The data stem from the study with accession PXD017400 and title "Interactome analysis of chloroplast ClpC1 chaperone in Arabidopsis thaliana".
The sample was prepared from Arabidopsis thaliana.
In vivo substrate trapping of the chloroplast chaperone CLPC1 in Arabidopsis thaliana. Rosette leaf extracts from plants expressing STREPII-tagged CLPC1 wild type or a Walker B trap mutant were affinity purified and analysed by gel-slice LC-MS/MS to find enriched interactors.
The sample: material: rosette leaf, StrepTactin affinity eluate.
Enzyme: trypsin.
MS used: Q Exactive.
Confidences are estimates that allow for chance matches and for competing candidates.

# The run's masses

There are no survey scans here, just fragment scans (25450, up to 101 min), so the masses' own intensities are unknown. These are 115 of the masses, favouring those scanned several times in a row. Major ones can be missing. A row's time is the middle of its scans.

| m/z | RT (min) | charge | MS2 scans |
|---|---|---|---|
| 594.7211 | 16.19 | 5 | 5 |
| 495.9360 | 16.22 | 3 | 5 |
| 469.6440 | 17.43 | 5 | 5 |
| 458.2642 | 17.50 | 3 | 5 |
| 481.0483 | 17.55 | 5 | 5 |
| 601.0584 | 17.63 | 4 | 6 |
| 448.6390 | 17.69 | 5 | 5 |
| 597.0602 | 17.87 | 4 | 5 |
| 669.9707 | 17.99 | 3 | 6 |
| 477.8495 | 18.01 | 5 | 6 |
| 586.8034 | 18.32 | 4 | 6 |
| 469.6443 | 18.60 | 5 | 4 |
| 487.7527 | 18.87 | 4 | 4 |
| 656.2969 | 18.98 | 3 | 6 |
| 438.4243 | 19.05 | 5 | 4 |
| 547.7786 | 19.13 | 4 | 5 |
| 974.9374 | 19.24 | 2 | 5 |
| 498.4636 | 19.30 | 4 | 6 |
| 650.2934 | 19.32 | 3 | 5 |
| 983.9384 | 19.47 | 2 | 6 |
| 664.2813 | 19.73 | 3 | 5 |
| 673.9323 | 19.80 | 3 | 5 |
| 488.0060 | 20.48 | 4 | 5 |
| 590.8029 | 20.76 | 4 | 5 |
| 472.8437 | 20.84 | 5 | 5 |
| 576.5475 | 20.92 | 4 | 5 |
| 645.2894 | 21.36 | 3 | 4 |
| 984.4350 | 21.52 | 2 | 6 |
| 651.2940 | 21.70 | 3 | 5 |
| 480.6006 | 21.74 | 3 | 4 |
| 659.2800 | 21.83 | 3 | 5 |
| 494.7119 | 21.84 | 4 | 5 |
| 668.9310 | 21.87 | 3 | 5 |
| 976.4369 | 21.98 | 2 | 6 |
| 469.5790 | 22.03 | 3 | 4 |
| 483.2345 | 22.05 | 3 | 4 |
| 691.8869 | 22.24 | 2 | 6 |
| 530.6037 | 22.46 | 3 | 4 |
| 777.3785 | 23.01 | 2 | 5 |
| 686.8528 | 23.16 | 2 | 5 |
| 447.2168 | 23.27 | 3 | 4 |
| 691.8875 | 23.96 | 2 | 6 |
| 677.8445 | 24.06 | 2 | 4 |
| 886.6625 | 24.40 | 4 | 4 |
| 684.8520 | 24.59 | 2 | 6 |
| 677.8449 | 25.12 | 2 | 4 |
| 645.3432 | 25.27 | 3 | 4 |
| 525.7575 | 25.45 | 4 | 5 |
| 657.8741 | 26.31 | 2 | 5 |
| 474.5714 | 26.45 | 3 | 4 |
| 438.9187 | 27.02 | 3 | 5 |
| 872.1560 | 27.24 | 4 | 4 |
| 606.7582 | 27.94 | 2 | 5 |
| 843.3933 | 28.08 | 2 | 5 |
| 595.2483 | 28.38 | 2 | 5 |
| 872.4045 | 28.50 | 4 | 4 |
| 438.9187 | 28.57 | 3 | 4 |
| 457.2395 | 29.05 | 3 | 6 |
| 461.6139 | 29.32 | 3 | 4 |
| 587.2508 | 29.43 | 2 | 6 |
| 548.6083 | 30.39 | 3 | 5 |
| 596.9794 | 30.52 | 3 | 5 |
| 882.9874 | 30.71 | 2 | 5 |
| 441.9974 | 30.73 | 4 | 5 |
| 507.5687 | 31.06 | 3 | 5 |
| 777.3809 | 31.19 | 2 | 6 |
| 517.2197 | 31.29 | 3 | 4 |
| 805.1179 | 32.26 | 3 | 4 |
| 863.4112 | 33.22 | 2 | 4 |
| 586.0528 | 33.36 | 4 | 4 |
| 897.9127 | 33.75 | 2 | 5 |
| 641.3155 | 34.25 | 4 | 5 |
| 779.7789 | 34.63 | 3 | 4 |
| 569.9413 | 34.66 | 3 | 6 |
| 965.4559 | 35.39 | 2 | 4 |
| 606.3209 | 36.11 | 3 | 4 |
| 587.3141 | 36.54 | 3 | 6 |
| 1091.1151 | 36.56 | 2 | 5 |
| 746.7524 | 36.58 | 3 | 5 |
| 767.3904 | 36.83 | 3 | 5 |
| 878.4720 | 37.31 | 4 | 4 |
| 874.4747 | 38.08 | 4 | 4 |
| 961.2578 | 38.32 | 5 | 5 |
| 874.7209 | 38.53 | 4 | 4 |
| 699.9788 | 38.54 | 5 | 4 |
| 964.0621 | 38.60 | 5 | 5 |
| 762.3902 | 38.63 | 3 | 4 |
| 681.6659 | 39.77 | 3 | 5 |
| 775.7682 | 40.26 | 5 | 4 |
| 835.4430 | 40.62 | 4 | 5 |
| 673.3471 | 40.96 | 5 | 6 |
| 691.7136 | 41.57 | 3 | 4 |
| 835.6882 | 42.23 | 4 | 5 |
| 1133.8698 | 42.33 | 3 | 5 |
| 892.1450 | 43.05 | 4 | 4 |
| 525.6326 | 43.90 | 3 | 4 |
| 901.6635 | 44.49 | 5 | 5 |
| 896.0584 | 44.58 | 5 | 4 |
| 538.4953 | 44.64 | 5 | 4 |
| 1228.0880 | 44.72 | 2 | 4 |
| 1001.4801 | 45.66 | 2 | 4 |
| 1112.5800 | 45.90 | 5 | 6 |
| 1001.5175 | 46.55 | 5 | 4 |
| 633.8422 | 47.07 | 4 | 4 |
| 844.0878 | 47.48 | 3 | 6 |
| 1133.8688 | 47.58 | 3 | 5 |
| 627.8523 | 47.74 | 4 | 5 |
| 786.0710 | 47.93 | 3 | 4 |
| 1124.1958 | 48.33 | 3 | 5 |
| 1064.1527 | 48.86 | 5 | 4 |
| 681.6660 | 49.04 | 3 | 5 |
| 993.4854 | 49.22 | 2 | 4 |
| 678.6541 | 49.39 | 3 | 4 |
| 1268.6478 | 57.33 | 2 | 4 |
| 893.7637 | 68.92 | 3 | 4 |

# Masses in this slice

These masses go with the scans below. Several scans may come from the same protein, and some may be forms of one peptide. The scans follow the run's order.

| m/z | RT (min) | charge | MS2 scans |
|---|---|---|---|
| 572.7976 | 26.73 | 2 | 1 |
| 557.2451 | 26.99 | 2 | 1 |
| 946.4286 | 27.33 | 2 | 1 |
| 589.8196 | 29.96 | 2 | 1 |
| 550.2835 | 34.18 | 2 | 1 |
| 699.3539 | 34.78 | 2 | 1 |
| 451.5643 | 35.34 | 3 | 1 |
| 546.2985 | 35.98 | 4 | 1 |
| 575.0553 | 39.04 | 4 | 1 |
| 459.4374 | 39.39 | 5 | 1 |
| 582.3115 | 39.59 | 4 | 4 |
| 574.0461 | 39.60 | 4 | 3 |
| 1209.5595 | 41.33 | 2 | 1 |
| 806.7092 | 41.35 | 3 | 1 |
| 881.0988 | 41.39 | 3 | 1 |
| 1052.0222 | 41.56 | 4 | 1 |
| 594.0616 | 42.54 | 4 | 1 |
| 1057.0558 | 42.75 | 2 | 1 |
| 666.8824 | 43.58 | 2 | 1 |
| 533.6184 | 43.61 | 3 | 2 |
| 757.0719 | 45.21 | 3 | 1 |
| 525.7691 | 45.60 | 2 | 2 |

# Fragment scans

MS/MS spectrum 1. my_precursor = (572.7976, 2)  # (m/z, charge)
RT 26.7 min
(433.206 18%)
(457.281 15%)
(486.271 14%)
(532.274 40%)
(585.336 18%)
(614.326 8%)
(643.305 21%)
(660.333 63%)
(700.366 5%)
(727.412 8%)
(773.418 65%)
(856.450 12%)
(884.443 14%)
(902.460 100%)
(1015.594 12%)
Best hit: EIELQVT[+27.9949]ER
Est. probability: 0.85
Next best: none of these (prob. 0.15)
Interpreted peaks:
y3	433.206
y4	532.274
y5-NH3	643.305
y5	660.333
y6	773.418
y7-H2O	884.443
y7	902.460

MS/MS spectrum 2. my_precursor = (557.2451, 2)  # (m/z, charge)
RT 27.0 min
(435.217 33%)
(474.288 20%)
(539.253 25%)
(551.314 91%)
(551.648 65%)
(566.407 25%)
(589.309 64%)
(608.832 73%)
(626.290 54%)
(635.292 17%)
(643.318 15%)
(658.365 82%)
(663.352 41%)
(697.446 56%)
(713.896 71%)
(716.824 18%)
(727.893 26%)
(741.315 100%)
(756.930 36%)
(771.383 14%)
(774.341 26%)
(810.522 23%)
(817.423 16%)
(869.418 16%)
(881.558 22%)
Best hit: DEKDSSYNR
Est. probability: 0.99
Next best: none close
Interpreted peaks:
y7^2	435.217
y4	539.253
y5	626.290
y6	741.315
y7	869.418

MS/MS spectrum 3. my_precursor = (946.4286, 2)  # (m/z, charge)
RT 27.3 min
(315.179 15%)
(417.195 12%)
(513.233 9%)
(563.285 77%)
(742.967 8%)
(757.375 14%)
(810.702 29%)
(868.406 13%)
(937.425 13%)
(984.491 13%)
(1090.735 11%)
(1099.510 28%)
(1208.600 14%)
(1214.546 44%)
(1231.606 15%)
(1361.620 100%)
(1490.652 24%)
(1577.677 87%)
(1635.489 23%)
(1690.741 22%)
Best hit: SNLSEFDDVQGHPGFDK
Est. probability: 0.99
Next best: none close
Interpreted peaks:
b5-H2O	513.233
y5	563.285
y7	757.375
y8-NH3	868.406
precursor-H2O^2	937.425
y9	984.491
y10	1099.510
y11	1214.546
y12	1361.620
y13	1490.652
y14	1577.677
y15	1690.741

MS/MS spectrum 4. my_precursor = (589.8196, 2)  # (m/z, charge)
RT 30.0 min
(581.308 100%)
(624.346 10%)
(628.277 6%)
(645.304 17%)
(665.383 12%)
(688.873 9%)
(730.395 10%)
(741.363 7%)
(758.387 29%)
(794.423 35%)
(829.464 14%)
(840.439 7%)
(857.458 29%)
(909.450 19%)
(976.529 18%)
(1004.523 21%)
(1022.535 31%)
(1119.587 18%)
Best hit: RLDEMIVFR
Est. probability: 0.99
Next best: none close
Interpreted peaks:
precursor-NH3^2	581.308
b5-NH3	628.277
b5	645.304
y5	665.383
a6	730.395
b6-NH3	741.363
b6	758.387
y6	794.423
a7	829.464
b7	857.458
y7	909.450
a8	976.529
b8	1004.523
y8	1022.535

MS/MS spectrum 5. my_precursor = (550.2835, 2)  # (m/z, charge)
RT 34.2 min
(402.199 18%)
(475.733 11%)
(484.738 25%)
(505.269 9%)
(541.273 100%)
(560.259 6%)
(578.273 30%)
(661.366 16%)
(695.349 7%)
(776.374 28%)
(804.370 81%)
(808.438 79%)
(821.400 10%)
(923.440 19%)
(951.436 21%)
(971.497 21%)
Best hit: QYFRPEFL
Est. probability: 0.99
Next best: none close
Interpreted peaks:
b6-H2O^2	402.199
b7-H2O^2	475.733
b7^2	484.738
y4	505.269
precursor-H2O^2	541.273
b4-NH3	578.273
y5	661.366
b6-NH3	804.370
y6	808.438
b6	821.400
b7-NH3	951.436
y7	971.497

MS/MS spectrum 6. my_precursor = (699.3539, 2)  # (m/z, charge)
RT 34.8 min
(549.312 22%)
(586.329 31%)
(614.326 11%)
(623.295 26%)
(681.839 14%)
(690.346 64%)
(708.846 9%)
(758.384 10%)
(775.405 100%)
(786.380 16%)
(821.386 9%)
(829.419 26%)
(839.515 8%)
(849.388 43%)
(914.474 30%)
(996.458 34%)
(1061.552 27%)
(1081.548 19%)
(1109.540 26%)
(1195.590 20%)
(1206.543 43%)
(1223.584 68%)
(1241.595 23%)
Best hit: [+27.9949]-QYFRPEFLNR
Est. probability: 0.90
Next best: none close
Interpreted peaks:
y4	549.312
b4	623.295
precursor-H2O^2	690.346
y6-NH3	758.384
y6	775.405
b6	849.388
y7-NH3	914.474
b7	996.458
y8-NH3	1061.552
a8	1081.548
b8	1109.540
a9	1195.590
b9-NH3	1206.543
b9	1223.584

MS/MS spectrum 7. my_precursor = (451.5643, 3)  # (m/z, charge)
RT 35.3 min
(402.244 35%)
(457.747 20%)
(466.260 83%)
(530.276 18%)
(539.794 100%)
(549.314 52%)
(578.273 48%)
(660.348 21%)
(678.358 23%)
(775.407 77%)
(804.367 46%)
Relative to scan 6, this peptide measures about 45.02 Da lighter. Recurring here: that scan's y4 and y6. Shifted by that mass: that scan's b4 to 578.273, b6 to 804.367.
Best hit: [-17.0265]-QYFRPEFLNR
Est. probability: 0.99
Next best: none close
Interpreted peaks:
y3	402.244
y7-NH3^2	457.747
y7^2	466.260
int(FRPE)	530.276
y8^2	539.794
y4	549.314
b4	578.273
y5-H2O	660.348
y5	678.358
y6	775.407
b6	804.367

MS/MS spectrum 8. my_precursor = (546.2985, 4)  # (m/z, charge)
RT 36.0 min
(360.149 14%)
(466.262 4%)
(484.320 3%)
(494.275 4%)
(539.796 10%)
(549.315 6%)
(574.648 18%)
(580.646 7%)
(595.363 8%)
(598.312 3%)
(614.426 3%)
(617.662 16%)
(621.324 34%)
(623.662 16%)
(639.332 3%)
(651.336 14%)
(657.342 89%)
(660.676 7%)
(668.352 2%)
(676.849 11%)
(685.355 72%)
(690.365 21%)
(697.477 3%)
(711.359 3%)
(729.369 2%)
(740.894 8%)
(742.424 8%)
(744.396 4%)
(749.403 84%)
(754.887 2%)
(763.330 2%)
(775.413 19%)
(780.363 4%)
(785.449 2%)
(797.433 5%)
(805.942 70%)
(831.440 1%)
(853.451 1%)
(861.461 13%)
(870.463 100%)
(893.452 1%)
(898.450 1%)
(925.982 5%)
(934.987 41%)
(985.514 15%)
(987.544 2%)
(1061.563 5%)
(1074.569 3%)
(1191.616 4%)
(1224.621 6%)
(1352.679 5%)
Against scan 7, this peptide measures about 829.49 Da heavier. Recurring here: that scan's y4, y6, y7^2 and y8^2.
Best hit: LVTEELKQYFRPEFLNR
Est. probability: 0.99
Next best: none close
Interpreted peaks:
y7^2	466.262
y8^2	539.796
y4	549.315
y13^3	580.646
y9^2	621.324
y14^3	623.662
y15^3	657.342
y10-NH3^2	676.849
y10^2	685.355
y16^3	690.365
y11-NH3^2	740.894
b12-NH3^2	744.396
y11^2	749.403
y6	775.413
y12-NH3^2	797.433
y12^2	805.942
y13-H2O^2	861.461
y13^2	870.463
y14-H2O^2	925.982
y14^2	934.987
y15^2	985.514
y8-NH3	1061.563
y9-NH3	1224.621
y10-NH3	1352.679

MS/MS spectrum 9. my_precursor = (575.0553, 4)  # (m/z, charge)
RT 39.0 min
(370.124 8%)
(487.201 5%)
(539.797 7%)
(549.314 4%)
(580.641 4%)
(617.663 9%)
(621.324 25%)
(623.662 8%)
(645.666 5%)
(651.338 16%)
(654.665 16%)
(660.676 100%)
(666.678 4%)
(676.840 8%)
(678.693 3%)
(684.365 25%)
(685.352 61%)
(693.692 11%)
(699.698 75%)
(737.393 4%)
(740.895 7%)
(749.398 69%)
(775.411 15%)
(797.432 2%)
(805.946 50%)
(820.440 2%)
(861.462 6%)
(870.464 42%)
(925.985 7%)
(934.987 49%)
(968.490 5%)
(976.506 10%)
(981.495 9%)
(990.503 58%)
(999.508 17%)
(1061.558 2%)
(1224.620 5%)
Against scan 8, this peptide measures about 115.03 Da heavier. The peaks in common include that scan's y9^2, y10^2, y11^2, y12^2, y13^2, y13^3, y14^2 and y14^3.
Best hit: SLVT[+27.9949]EELKQYFRPEFLNR
Est. probability: 0.85
Next best: none of these (prob. 0.15)
Interpreted peaks:
int(VT[+27.9949]EE)	487.201
y8^2	539.797
y4	549.314
y13^3	580.641
y9^2	621.324
y14^3	623.662
y15^3	666.678
y10-NH3^2	676.840
y10^2	685.352
y16^3	699.698
y17^3	737.393
y11-NH3^2	740.895
y11^2	749.398
y6	775.411
y12-NH3^2	797.432
y12^2	805.946
y13-H2O^2	861.462
y13^2	870.464
y14-H2O^2	925.985
y14^2	934.987
y15-H2O^2	990.503
y15^2	999.508
y8-NH3	1061.558
y9-NH3	1224.620

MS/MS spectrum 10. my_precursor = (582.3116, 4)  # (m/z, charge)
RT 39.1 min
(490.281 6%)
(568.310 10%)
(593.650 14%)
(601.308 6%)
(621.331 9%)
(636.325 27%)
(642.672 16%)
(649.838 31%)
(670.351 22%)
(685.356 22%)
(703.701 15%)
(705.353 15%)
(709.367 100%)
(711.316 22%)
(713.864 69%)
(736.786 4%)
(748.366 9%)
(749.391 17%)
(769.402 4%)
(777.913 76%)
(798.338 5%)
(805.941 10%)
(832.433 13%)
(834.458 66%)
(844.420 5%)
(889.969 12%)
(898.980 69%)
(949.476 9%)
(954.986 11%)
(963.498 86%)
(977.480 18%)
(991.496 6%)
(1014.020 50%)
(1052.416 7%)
Best hit: SLVTEELKQYFRPE[+57.0215]FLNR
Est. probability: 0.65
Next best: none of these (prob. 0.35)
Interpreted peaks:
y8^2	568.310
y14^3	642.672
y9^2	649.838
y10-NH3^2	705.353
y16^3	709.367
y10^2	713.864
y11-NH3^2	769.402
y11^2	777.913
y6	832.433
y12^2	834.458
y13-H2O^2	889.969
y13^2	898.980
y14-NH3^2	954.986
y14^2	963.498
y15^2	1014.020

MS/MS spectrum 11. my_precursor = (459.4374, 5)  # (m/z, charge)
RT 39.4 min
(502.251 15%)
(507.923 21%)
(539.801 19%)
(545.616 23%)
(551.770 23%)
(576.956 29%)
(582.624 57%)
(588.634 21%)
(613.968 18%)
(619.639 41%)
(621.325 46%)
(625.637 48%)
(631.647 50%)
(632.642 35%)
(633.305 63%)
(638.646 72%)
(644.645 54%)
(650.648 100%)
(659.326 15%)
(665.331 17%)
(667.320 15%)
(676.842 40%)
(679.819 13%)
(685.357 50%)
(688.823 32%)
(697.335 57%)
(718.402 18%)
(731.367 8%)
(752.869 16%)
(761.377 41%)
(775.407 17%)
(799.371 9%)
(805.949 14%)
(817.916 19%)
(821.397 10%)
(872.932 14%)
Best hit: SLVTEELKQYFRPEFLNR with an aluminium ion in place of three protons (+23.958 Da); the site is not settled
Est. probability: 0.90
Next best: none close
Interpreted peaks:
y11^3	507.923
y12^3	545.616
y8^2	551.770
y13^3	588.634
y14^3	631.647
y9^2	633.305
b6	659.326
y15^3	665.331
y10-NH3^2	688.823
y10^2	697.335
y11-NH3^2	752.869
y11^2	761.377
y6	799.371
y12^2	817.916
b14^2	872.932

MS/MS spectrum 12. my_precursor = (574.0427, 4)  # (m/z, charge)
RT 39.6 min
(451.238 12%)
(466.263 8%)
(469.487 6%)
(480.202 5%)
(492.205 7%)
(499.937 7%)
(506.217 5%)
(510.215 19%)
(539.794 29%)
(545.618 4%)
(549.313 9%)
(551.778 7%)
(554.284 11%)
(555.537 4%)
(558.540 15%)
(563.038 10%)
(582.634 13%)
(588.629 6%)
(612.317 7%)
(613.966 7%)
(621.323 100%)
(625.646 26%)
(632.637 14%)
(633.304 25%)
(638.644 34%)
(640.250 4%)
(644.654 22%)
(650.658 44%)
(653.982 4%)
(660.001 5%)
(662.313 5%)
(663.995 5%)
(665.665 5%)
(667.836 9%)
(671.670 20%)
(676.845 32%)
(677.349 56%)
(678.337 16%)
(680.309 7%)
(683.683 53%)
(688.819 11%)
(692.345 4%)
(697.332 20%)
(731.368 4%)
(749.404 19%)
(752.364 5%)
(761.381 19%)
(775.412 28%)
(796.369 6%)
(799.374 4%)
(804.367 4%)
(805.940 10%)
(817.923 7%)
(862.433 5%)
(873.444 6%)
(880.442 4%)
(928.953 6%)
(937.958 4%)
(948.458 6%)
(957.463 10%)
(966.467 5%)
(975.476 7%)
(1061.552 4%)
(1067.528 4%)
Best hit: no reliable match

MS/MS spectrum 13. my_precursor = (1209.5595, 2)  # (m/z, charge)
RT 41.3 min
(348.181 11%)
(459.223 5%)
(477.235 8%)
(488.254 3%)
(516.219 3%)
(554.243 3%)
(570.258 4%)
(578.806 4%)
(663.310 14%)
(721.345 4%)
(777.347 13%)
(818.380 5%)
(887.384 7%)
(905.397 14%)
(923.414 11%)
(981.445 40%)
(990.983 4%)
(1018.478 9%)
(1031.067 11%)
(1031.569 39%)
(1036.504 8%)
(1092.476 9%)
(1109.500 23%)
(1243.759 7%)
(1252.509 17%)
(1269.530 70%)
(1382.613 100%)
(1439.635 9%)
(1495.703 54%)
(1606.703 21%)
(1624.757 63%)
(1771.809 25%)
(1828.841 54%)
Best hit: ISSGTGSGFEILC[+57.0215]QGFNWESNK
Est. probability: 0.99
Next best: none close
Interpreted peaks:
y3	348.181
y4-H2O	459.223
y4	477.235
y5	663.310
y6	777.347
b10-H2O	905.397
b10	923.414
y8	981.445
b11-H2O	1018.478
b11	1036.504
y9-NH3	1092.476
y9	1109.500
y10-NH3	1252.509
y10	1269.530
y11	1382.613
y12	1495.703
y13	1624.757
y14	1771.809
y15	1828.841

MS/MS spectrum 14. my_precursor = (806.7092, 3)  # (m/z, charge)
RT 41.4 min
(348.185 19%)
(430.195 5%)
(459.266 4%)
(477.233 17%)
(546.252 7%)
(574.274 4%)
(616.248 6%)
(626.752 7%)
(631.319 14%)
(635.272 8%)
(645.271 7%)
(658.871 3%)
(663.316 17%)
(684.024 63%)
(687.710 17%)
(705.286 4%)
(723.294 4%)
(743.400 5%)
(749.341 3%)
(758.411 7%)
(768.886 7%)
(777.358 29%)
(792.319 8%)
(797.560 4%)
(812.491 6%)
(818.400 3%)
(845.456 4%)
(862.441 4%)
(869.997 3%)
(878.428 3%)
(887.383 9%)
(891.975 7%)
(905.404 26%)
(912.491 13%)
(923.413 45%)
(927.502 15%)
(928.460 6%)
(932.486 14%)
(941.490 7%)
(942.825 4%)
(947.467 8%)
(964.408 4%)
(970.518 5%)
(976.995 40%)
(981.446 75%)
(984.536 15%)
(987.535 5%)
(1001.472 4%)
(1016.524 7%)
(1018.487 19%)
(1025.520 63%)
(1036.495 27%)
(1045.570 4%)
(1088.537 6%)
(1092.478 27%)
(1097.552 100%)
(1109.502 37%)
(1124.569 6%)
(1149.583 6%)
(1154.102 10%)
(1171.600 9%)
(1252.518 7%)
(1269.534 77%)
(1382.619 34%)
Same neutral mass as scan 13, at another charge and at about the same time. Shared peaks include that scan's y3, y4, y5, y6, y8, y9, y10 and y11.
Best hit: ISSGTGSGFEILC[+57.0215]QGFNWESNK
Est. probability: 0.90
Next best: none close
Interpreted peaks:
y3	348.185
y4	477.233
y9-H2O^2	546.252
y10-NH3^2	626.752
y10^2	635.272
y5	663.316
y6	777.358
b10-H2O	905.404
b10	923.413
y8-NH3	964.408
y8	981.446
b11-H2O	1018.487
b11	1036.495
y9-NH3	1092.478
y9	1109.502
b12	1149.583
y10-NH3	1252.518
y10	1269.534
y11	1382.619

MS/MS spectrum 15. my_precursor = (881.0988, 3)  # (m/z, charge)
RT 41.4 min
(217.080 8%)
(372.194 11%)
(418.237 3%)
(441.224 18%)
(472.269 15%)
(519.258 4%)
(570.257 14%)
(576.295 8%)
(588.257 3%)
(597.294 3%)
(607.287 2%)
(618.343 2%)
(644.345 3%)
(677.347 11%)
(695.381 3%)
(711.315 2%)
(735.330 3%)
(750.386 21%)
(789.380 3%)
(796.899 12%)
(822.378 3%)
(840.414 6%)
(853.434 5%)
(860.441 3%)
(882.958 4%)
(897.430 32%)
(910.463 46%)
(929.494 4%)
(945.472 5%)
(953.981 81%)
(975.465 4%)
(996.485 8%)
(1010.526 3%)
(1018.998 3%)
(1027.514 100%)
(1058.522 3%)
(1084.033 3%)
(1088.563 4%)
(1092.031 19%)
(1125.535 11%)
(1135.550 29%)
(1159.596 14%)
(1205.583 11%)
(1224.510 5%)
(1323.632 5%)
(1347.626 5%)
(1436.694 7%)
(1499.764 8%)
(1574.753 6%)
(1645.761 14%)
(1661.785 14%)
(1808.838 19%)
Best hit: [-17.0265]-QIFSEFSGGIRPVDEVGYTGTGDVK
Est. probability: 0.99
Next best: none close
Interpreted peaks:
int(SE)	217.080
b3	372.194
y4	418.237
b5-H2O	570.257
y6	576.295
b5	588.257
y7	677.347
b6	735.330
y15^2	796.899
b7	822.378
y8	840.414
y16^2	853.434
y9	897.430
y18^2	910.463
y19-NH3^2	945.472
y19^2	953.981
y10	996.485
y20-NH3^2	1018.998
y20^2	1027.514
y21^2	1092.031
y11	1125.535
y22^2	1135.550
b11	1205.583
y14	1436.694
y15-H2O	1574.753
b15	1645.761

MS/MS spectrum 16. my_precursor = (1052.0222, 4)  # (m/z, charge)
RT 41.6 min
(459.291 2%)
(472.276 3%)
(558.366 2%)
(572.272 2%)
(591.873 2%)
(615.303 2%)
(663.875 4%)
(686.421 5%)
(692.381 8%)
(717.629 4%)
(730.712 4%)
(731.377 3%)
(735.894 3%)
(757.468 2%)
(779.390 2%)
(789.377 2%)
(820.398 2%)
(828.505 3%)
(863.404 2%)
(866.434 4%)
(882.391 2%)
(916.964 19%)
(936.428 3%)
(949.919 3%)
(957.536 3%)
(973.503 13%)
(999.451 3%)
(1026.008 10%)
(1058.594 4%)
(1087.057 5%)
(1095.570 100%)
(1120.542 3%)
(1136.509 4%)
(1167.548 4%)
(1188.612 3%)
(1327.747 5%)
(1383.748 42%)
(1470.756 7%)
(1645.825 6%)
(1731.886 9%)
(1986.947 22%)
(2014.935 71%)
Best hit: LNENTWLNYRGEDFYVPFLTSSSSPVETEAAQVSKPK picked at isotope +1
Est. probability: 0.90
Next best: none close
Interpreted peaks:
y4	459.291
y5	558.366
b5	572.272
y6	686.421
y13^2	692.381
y21^3	730.712
y14^2	735.894
y7	757.468
y8	828.505
y17^2	866.434
y18^2	916.964
b15-NH3^2	949.919
y9	957.536
y19^2	973.503
b16-NH3^2	999.451
y10	1058.594
y21-NH3^2	1087.057
y21^2	1095.570
y13	1383.748
y14	1470.756
y17	1731.886
a16	1986.947
b16	2014.935

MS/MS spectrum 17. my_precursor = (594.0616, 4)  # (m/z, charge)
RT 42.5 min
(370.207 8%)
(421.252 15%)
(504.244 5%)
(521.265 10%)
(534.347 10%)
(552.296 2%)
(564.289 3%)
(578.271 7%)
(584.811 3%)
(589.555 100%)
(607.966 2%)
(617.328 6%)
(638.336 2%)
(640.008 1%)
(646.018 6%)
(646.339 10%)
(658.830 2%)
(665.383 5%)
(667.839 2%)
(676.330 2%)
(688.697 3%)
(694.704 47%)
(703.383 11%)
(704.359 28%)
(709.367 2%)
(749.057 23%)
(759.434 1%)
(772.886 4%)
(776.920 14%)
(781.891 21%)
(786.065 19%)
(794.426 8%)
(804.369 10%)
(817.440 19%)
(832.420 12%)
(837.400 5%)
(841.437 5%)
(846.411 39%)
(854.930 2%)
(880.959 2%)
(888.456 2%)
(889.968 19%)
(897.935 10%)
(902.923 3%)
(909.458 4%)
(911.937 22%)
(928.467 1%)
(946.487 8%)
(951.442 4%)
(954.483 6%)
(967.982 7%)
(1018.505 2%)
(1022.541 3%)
Against scan 4, this peptide measures about 1194.59 Da heavier. The peaks in common include scan 4's y5, y6, y7 and y8.
Best hit: QYFRPEFLNRLDEMIVFR
Est. probability: 0.99
Next best: none close
Interpreted peaks:
y3	421.252
int(EFLN)	504.244
y4	534.347
b4-NH3	578.271
precursor-H2O^4	589.555
y10-NH3^2	638.336
y5	665.383
b10-NH3^2	667.839
y16^3	694.704
y11^2	703.383
y17^3	749.057
y12^2	776.920
b12-NH3^2	781.891
y6	794.426
b6-NH3	804.369
y13-H2O^2	832.420
y13^2	841.437
b13-NH3^2	846.411
b13^2	854.930
y14-H2O^2	880.959
y14^2	889.968
y7	909.458
b14-NH3^2	911.937
b7-NH3	951.442
b15-H2O^2	967.982
y8	1022.541

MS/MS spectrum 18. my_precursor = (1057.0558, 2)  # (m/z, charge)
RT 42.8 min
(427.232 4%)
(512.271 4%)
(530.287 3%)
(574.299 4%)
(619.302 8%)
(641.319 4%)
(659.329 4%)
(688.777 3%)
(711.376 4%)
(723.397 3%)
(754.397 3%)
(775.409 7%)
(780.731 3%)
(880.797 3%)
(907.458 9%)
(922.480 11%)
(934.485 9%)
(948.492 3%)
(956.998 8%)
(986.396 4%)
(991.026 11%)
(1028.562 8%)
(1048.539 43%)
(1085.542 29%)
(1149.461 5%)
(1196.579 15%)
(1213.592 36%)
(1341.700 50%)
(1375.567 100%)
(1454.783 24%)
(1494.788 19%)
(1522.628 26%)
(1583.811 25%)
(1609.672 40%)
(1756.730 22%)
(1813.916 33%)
Best hit: SLVTEELKQYFRPEFLN
Est. probability: 0.99
Next best: none close
Interpreted peaks:
b5-H2O	512.271
b5	530.287
y5	619.302
b6-H2O	641.319
b6	659.329
b7-H2O	754.397
y6	775.409
y14^2	907.458
y7	922.480
b15^2	934.485
y15-NH3^2	948.492
y15^2	956.998
b16^2	991.026
b9	1028.562
precursor-NH3^2	1048.539
y8	1085.542
y9-NH3	1196.579
y9	1213.592
y10	1341.700
y11	1454.783
b12	1494.788
y12	1583.811
y14	1813.916

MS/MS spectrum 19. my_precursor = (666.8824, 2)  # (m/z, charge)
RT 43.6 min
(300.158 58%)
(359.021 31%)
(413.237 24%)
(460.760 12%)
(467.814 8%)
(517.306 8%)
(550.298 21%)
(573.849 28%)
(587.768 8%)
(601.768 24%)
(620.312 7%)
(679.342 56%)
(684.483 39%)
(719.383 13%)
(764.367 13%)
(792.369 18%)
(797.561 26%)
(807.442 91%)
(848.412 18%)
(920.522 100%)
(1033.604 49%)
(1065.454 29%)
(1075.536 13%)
Best hit: ADILLKEVFER
Est. probability: 0.99
Next best: none close
Interpreted peaks:
b3	300.158
b4	413.237
y7^2	460.760
y8^2	517.306
y4	550.298
y9^2	573.849
y5	679.342
y6	807.442
y7	920.522
y8	1033.604

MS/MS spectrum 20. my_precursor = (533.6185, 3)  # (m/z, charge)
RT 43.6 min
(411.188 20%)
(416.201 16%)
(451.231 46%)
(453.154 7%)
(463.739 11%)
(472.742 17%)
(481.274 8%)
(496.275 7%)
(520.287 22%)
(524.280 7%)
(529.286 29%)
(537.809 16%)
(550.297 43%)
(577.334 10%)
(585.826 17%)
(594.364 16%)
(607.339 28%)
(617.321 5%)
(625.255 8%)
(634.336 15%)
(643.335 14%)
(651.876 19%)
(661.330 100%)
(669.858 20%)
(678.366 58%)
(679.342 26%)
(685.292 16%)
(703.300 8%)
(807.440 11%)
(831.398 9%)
Best hit: EIADILLKEVFER + an aluminium ion in place of three protons (+23.958 Da) (site open)
Est. probability: 0.90
Next best: none close
Interpreted peaks:
b4-H2O	411.188
y6^2	416.201
y3	451.231
y7-H2O^2	463.739
y7^2	472.742
y8-H2O^2	520.287
y8^2	529.286
y4	550.297
y9^2	585.826
y10-H2O^2	634.336
y10^2	643.335
y11-H2O^2	669.858
y5-H2O	685.292
y5	703.300
y6	831.398

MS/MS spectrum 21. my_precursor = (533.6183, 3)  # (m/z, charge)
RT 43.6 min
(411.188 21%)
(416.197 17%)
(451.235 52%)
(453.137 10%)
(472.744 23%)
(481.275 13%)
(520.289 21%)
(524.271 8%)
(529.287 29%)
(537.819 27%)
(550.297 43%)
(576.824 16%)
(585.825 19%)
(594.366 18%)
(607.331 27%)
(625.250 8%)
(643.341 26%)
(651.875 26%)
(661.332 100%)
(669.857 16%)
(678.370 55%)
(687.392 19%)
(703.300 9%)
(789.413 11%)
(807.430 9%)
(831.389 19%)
Same precursor as scan 20 and at about the same time. Shared peaks include that scan's y4, y5, y6, y6^2, y7^2, y8^2, y9^2 and y10^2.
Best hit: EIADILLKEVFER plus an aluminium ion in place of three protons (+23.958 Da), site not determined
Est. probability: 0.90
Next best: none close
Interpreted peaks:
b4-H2O	411.188
y6^2	416.197
y3	451.235
y7^2	472.744
y8-H2O^2	520.289
b5-H2O	524.271
y8^2	529.287
y4	550.297
y9-H2O^2	576.824
y9^2	585.825
y10^2	643.341
y11-H2O^2	669.857
y5	703.300
y6	831.389

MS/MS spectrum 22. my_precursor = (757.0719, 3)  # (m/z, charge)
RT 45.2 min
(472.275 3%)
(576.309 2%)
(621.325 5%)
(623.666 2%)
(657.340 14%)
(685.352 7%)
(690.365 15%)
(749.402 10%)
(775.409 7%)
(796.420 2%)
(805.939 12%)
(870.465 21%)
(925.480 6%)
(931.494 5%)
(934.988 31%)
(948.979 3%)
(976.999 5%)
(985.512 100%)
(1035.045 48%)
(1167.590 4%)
Compared with scan 11, the neutral mass is about 23.96 Da lighter. Moved by the same mass, divided by the ion's charge: scan 11's y6 to 775.409, y9^2 to 621.325, y10^2 to 685.352, y11^2 to 749.402, y12^2 to 805.939.
Best hit: SLVTEELKQYFRPEFLNR
Est. probability: 0.99
Next best: none close
Interpreted peaks:
y9^2	621.325
y15^3	657.340
y10^2	685.352
y16^3	690.365
y11^2	749.402
y6	775.409
b13^2	796.420
y12^2	805.939
y13^2	870.465
b15-H2O^2	925.480
y14^2	934.988
y15-NH3^2	976.999
y15^2	985.512
y16^2	1035.045

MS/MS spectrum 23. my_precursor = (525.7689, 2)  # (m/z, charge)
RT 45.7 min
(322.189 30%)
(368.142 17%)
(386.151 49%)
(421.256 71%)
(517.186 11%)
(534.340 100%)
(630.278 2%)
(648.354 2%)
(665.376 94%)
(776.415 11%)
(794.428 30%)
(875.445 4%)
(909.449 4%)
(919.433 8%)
Against scan 4, the neutral mass is about 128.10 Da lighter. Recurring here: that scan's y5, y6 and y7. Moved by the same mass: scan 4's b6 to 630.278 (b5 here).
Best hit: [+27.9949]-LDEMIVFR
Est. probability: 0.90
Next best: none close
Interpreted peaks:
y2	322.189
b3-H2O	368.142
b3	386.151
y3	421.256
b4	517.186
y4	534.340
b5	630.278
y5-NH3	648.354
y5	665.376
y6-H2O	776.415
y6	794.428
y7	909.449

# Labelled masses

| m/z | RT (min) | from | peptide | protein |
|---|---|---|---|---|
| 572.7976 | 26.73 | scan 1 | EIELQVT[+27.9949]ER | CLPC1 (or a close relative) |
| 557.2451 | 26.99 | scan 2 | DEKDSSYNR | CLPC1 (or a close relative) |
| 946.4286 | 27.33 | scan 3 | SNLSEFDDVQGHPGFDK | 2-oxoglutarate dehydrogenase, mitochondrial (F4IWV2) |
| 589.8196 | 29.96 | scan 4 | RLDEMIVFR | CLPC1 (or a close relative) |
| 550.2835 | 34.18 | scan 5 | QYFRPEFL | CLPC1 (or a close relative) |
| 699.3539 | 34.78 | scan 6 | [+27.9949]-QYFRPEFLNR | CLPC1 (or a close relative) |
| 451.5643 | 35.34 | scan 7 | [-17.0265]-QYFRPEFLNR | CLPC1 (or a close relative) |
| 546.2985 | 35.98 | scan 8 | LVTEELKQYFRPEFLNR | CLPC1 (or a close relative) |
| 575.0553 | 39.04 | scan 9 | SLVT[+27.9949]EELKQYFRPEFLNR | CLPC1 (or a close relative) |
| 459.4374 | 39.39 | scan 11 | SLVTEELKQYFRPEFLNR and an aluminium ion in place of three protons (+23.958 Da), position not fixed by the fragments | CLPC1 (or a close relative) |
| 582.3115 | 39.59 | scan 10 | SLVTEELKQYFRPE[+57.0215]FLNR (uncertain) | CLPC1 (or a close relative), if the peptide is right |
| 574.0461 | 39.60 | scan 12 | unlabelled | - |
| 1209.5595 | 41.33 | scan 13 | ISSGTGSGFEILC[+57.0215]QGFNWESNK | AMY3 |
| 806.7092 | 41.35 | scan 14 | ISSGTGSGFEILC[+57.0215]QGFNWESNK | AMY3 |
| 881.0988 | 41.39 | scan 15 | [-17.0265]-QIFSEFSGGIRPVDEVGYTGTGDVK | 2-oxoglutarate dehydrogenase, mitochondrial (F4IWV2) |
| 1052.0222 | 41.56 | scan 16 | LNENTWLNYRGEDFYVPFLTSSSSPVETEAAQVSKPK picked at isotope +1 | AMY3 |
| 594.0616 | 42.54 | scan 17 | QYFRPEFLNRLDEMIVFR | CLPC1 (or a close relative) |
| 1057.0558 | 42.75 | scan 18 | SLVTEELKQYFRPEFLN | CLPC1 (or a close relative) |
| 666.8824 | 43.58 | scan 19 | ADILLKEVFER | CLPC1 |
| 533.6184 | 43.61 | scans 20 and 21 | EIADILLKEVFER with an aluminium ion in place of three protons (+23.958 Da) (unlocalised) | CLPC1 |
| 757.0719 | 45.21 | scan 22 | SLVTEELKQYFRPEFLNR | CLPC1 (or a close relative) |
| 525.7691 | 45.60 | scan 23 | [+27.9949]-LDEMIVFR | CLPC1 (or a close relative) |

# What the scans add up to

- Scans 1, 2, 4, 5, 6, 7, 8, 9, 11, 17, 18, 19, 20, 21, 22 and 23: 12 peptides of Chaperone protein ClpC1, chloroplastic (CLPC1, Q9FI56). These scans cover residues 779-787, 790-815, 824-836 and 841-849 of its 929 residues. 10 of the peptides could also come from a close relative. Scan 10 may belong here too.
- Scans 3 and 15: 2 peptides of 2-oxoglutarate dehydrogenase, mitochondrial (At3g55410, F4IWV2). These scans cover residues 313-337 and 853-869 of its 1017 residues.
- Scans 13, 14 and 16: 2 peptides of Alpha-amylase 3, chloroplastic (AMY3, Q94A41). These scans cover residues 368-404 and 487-508 of its 887 residues.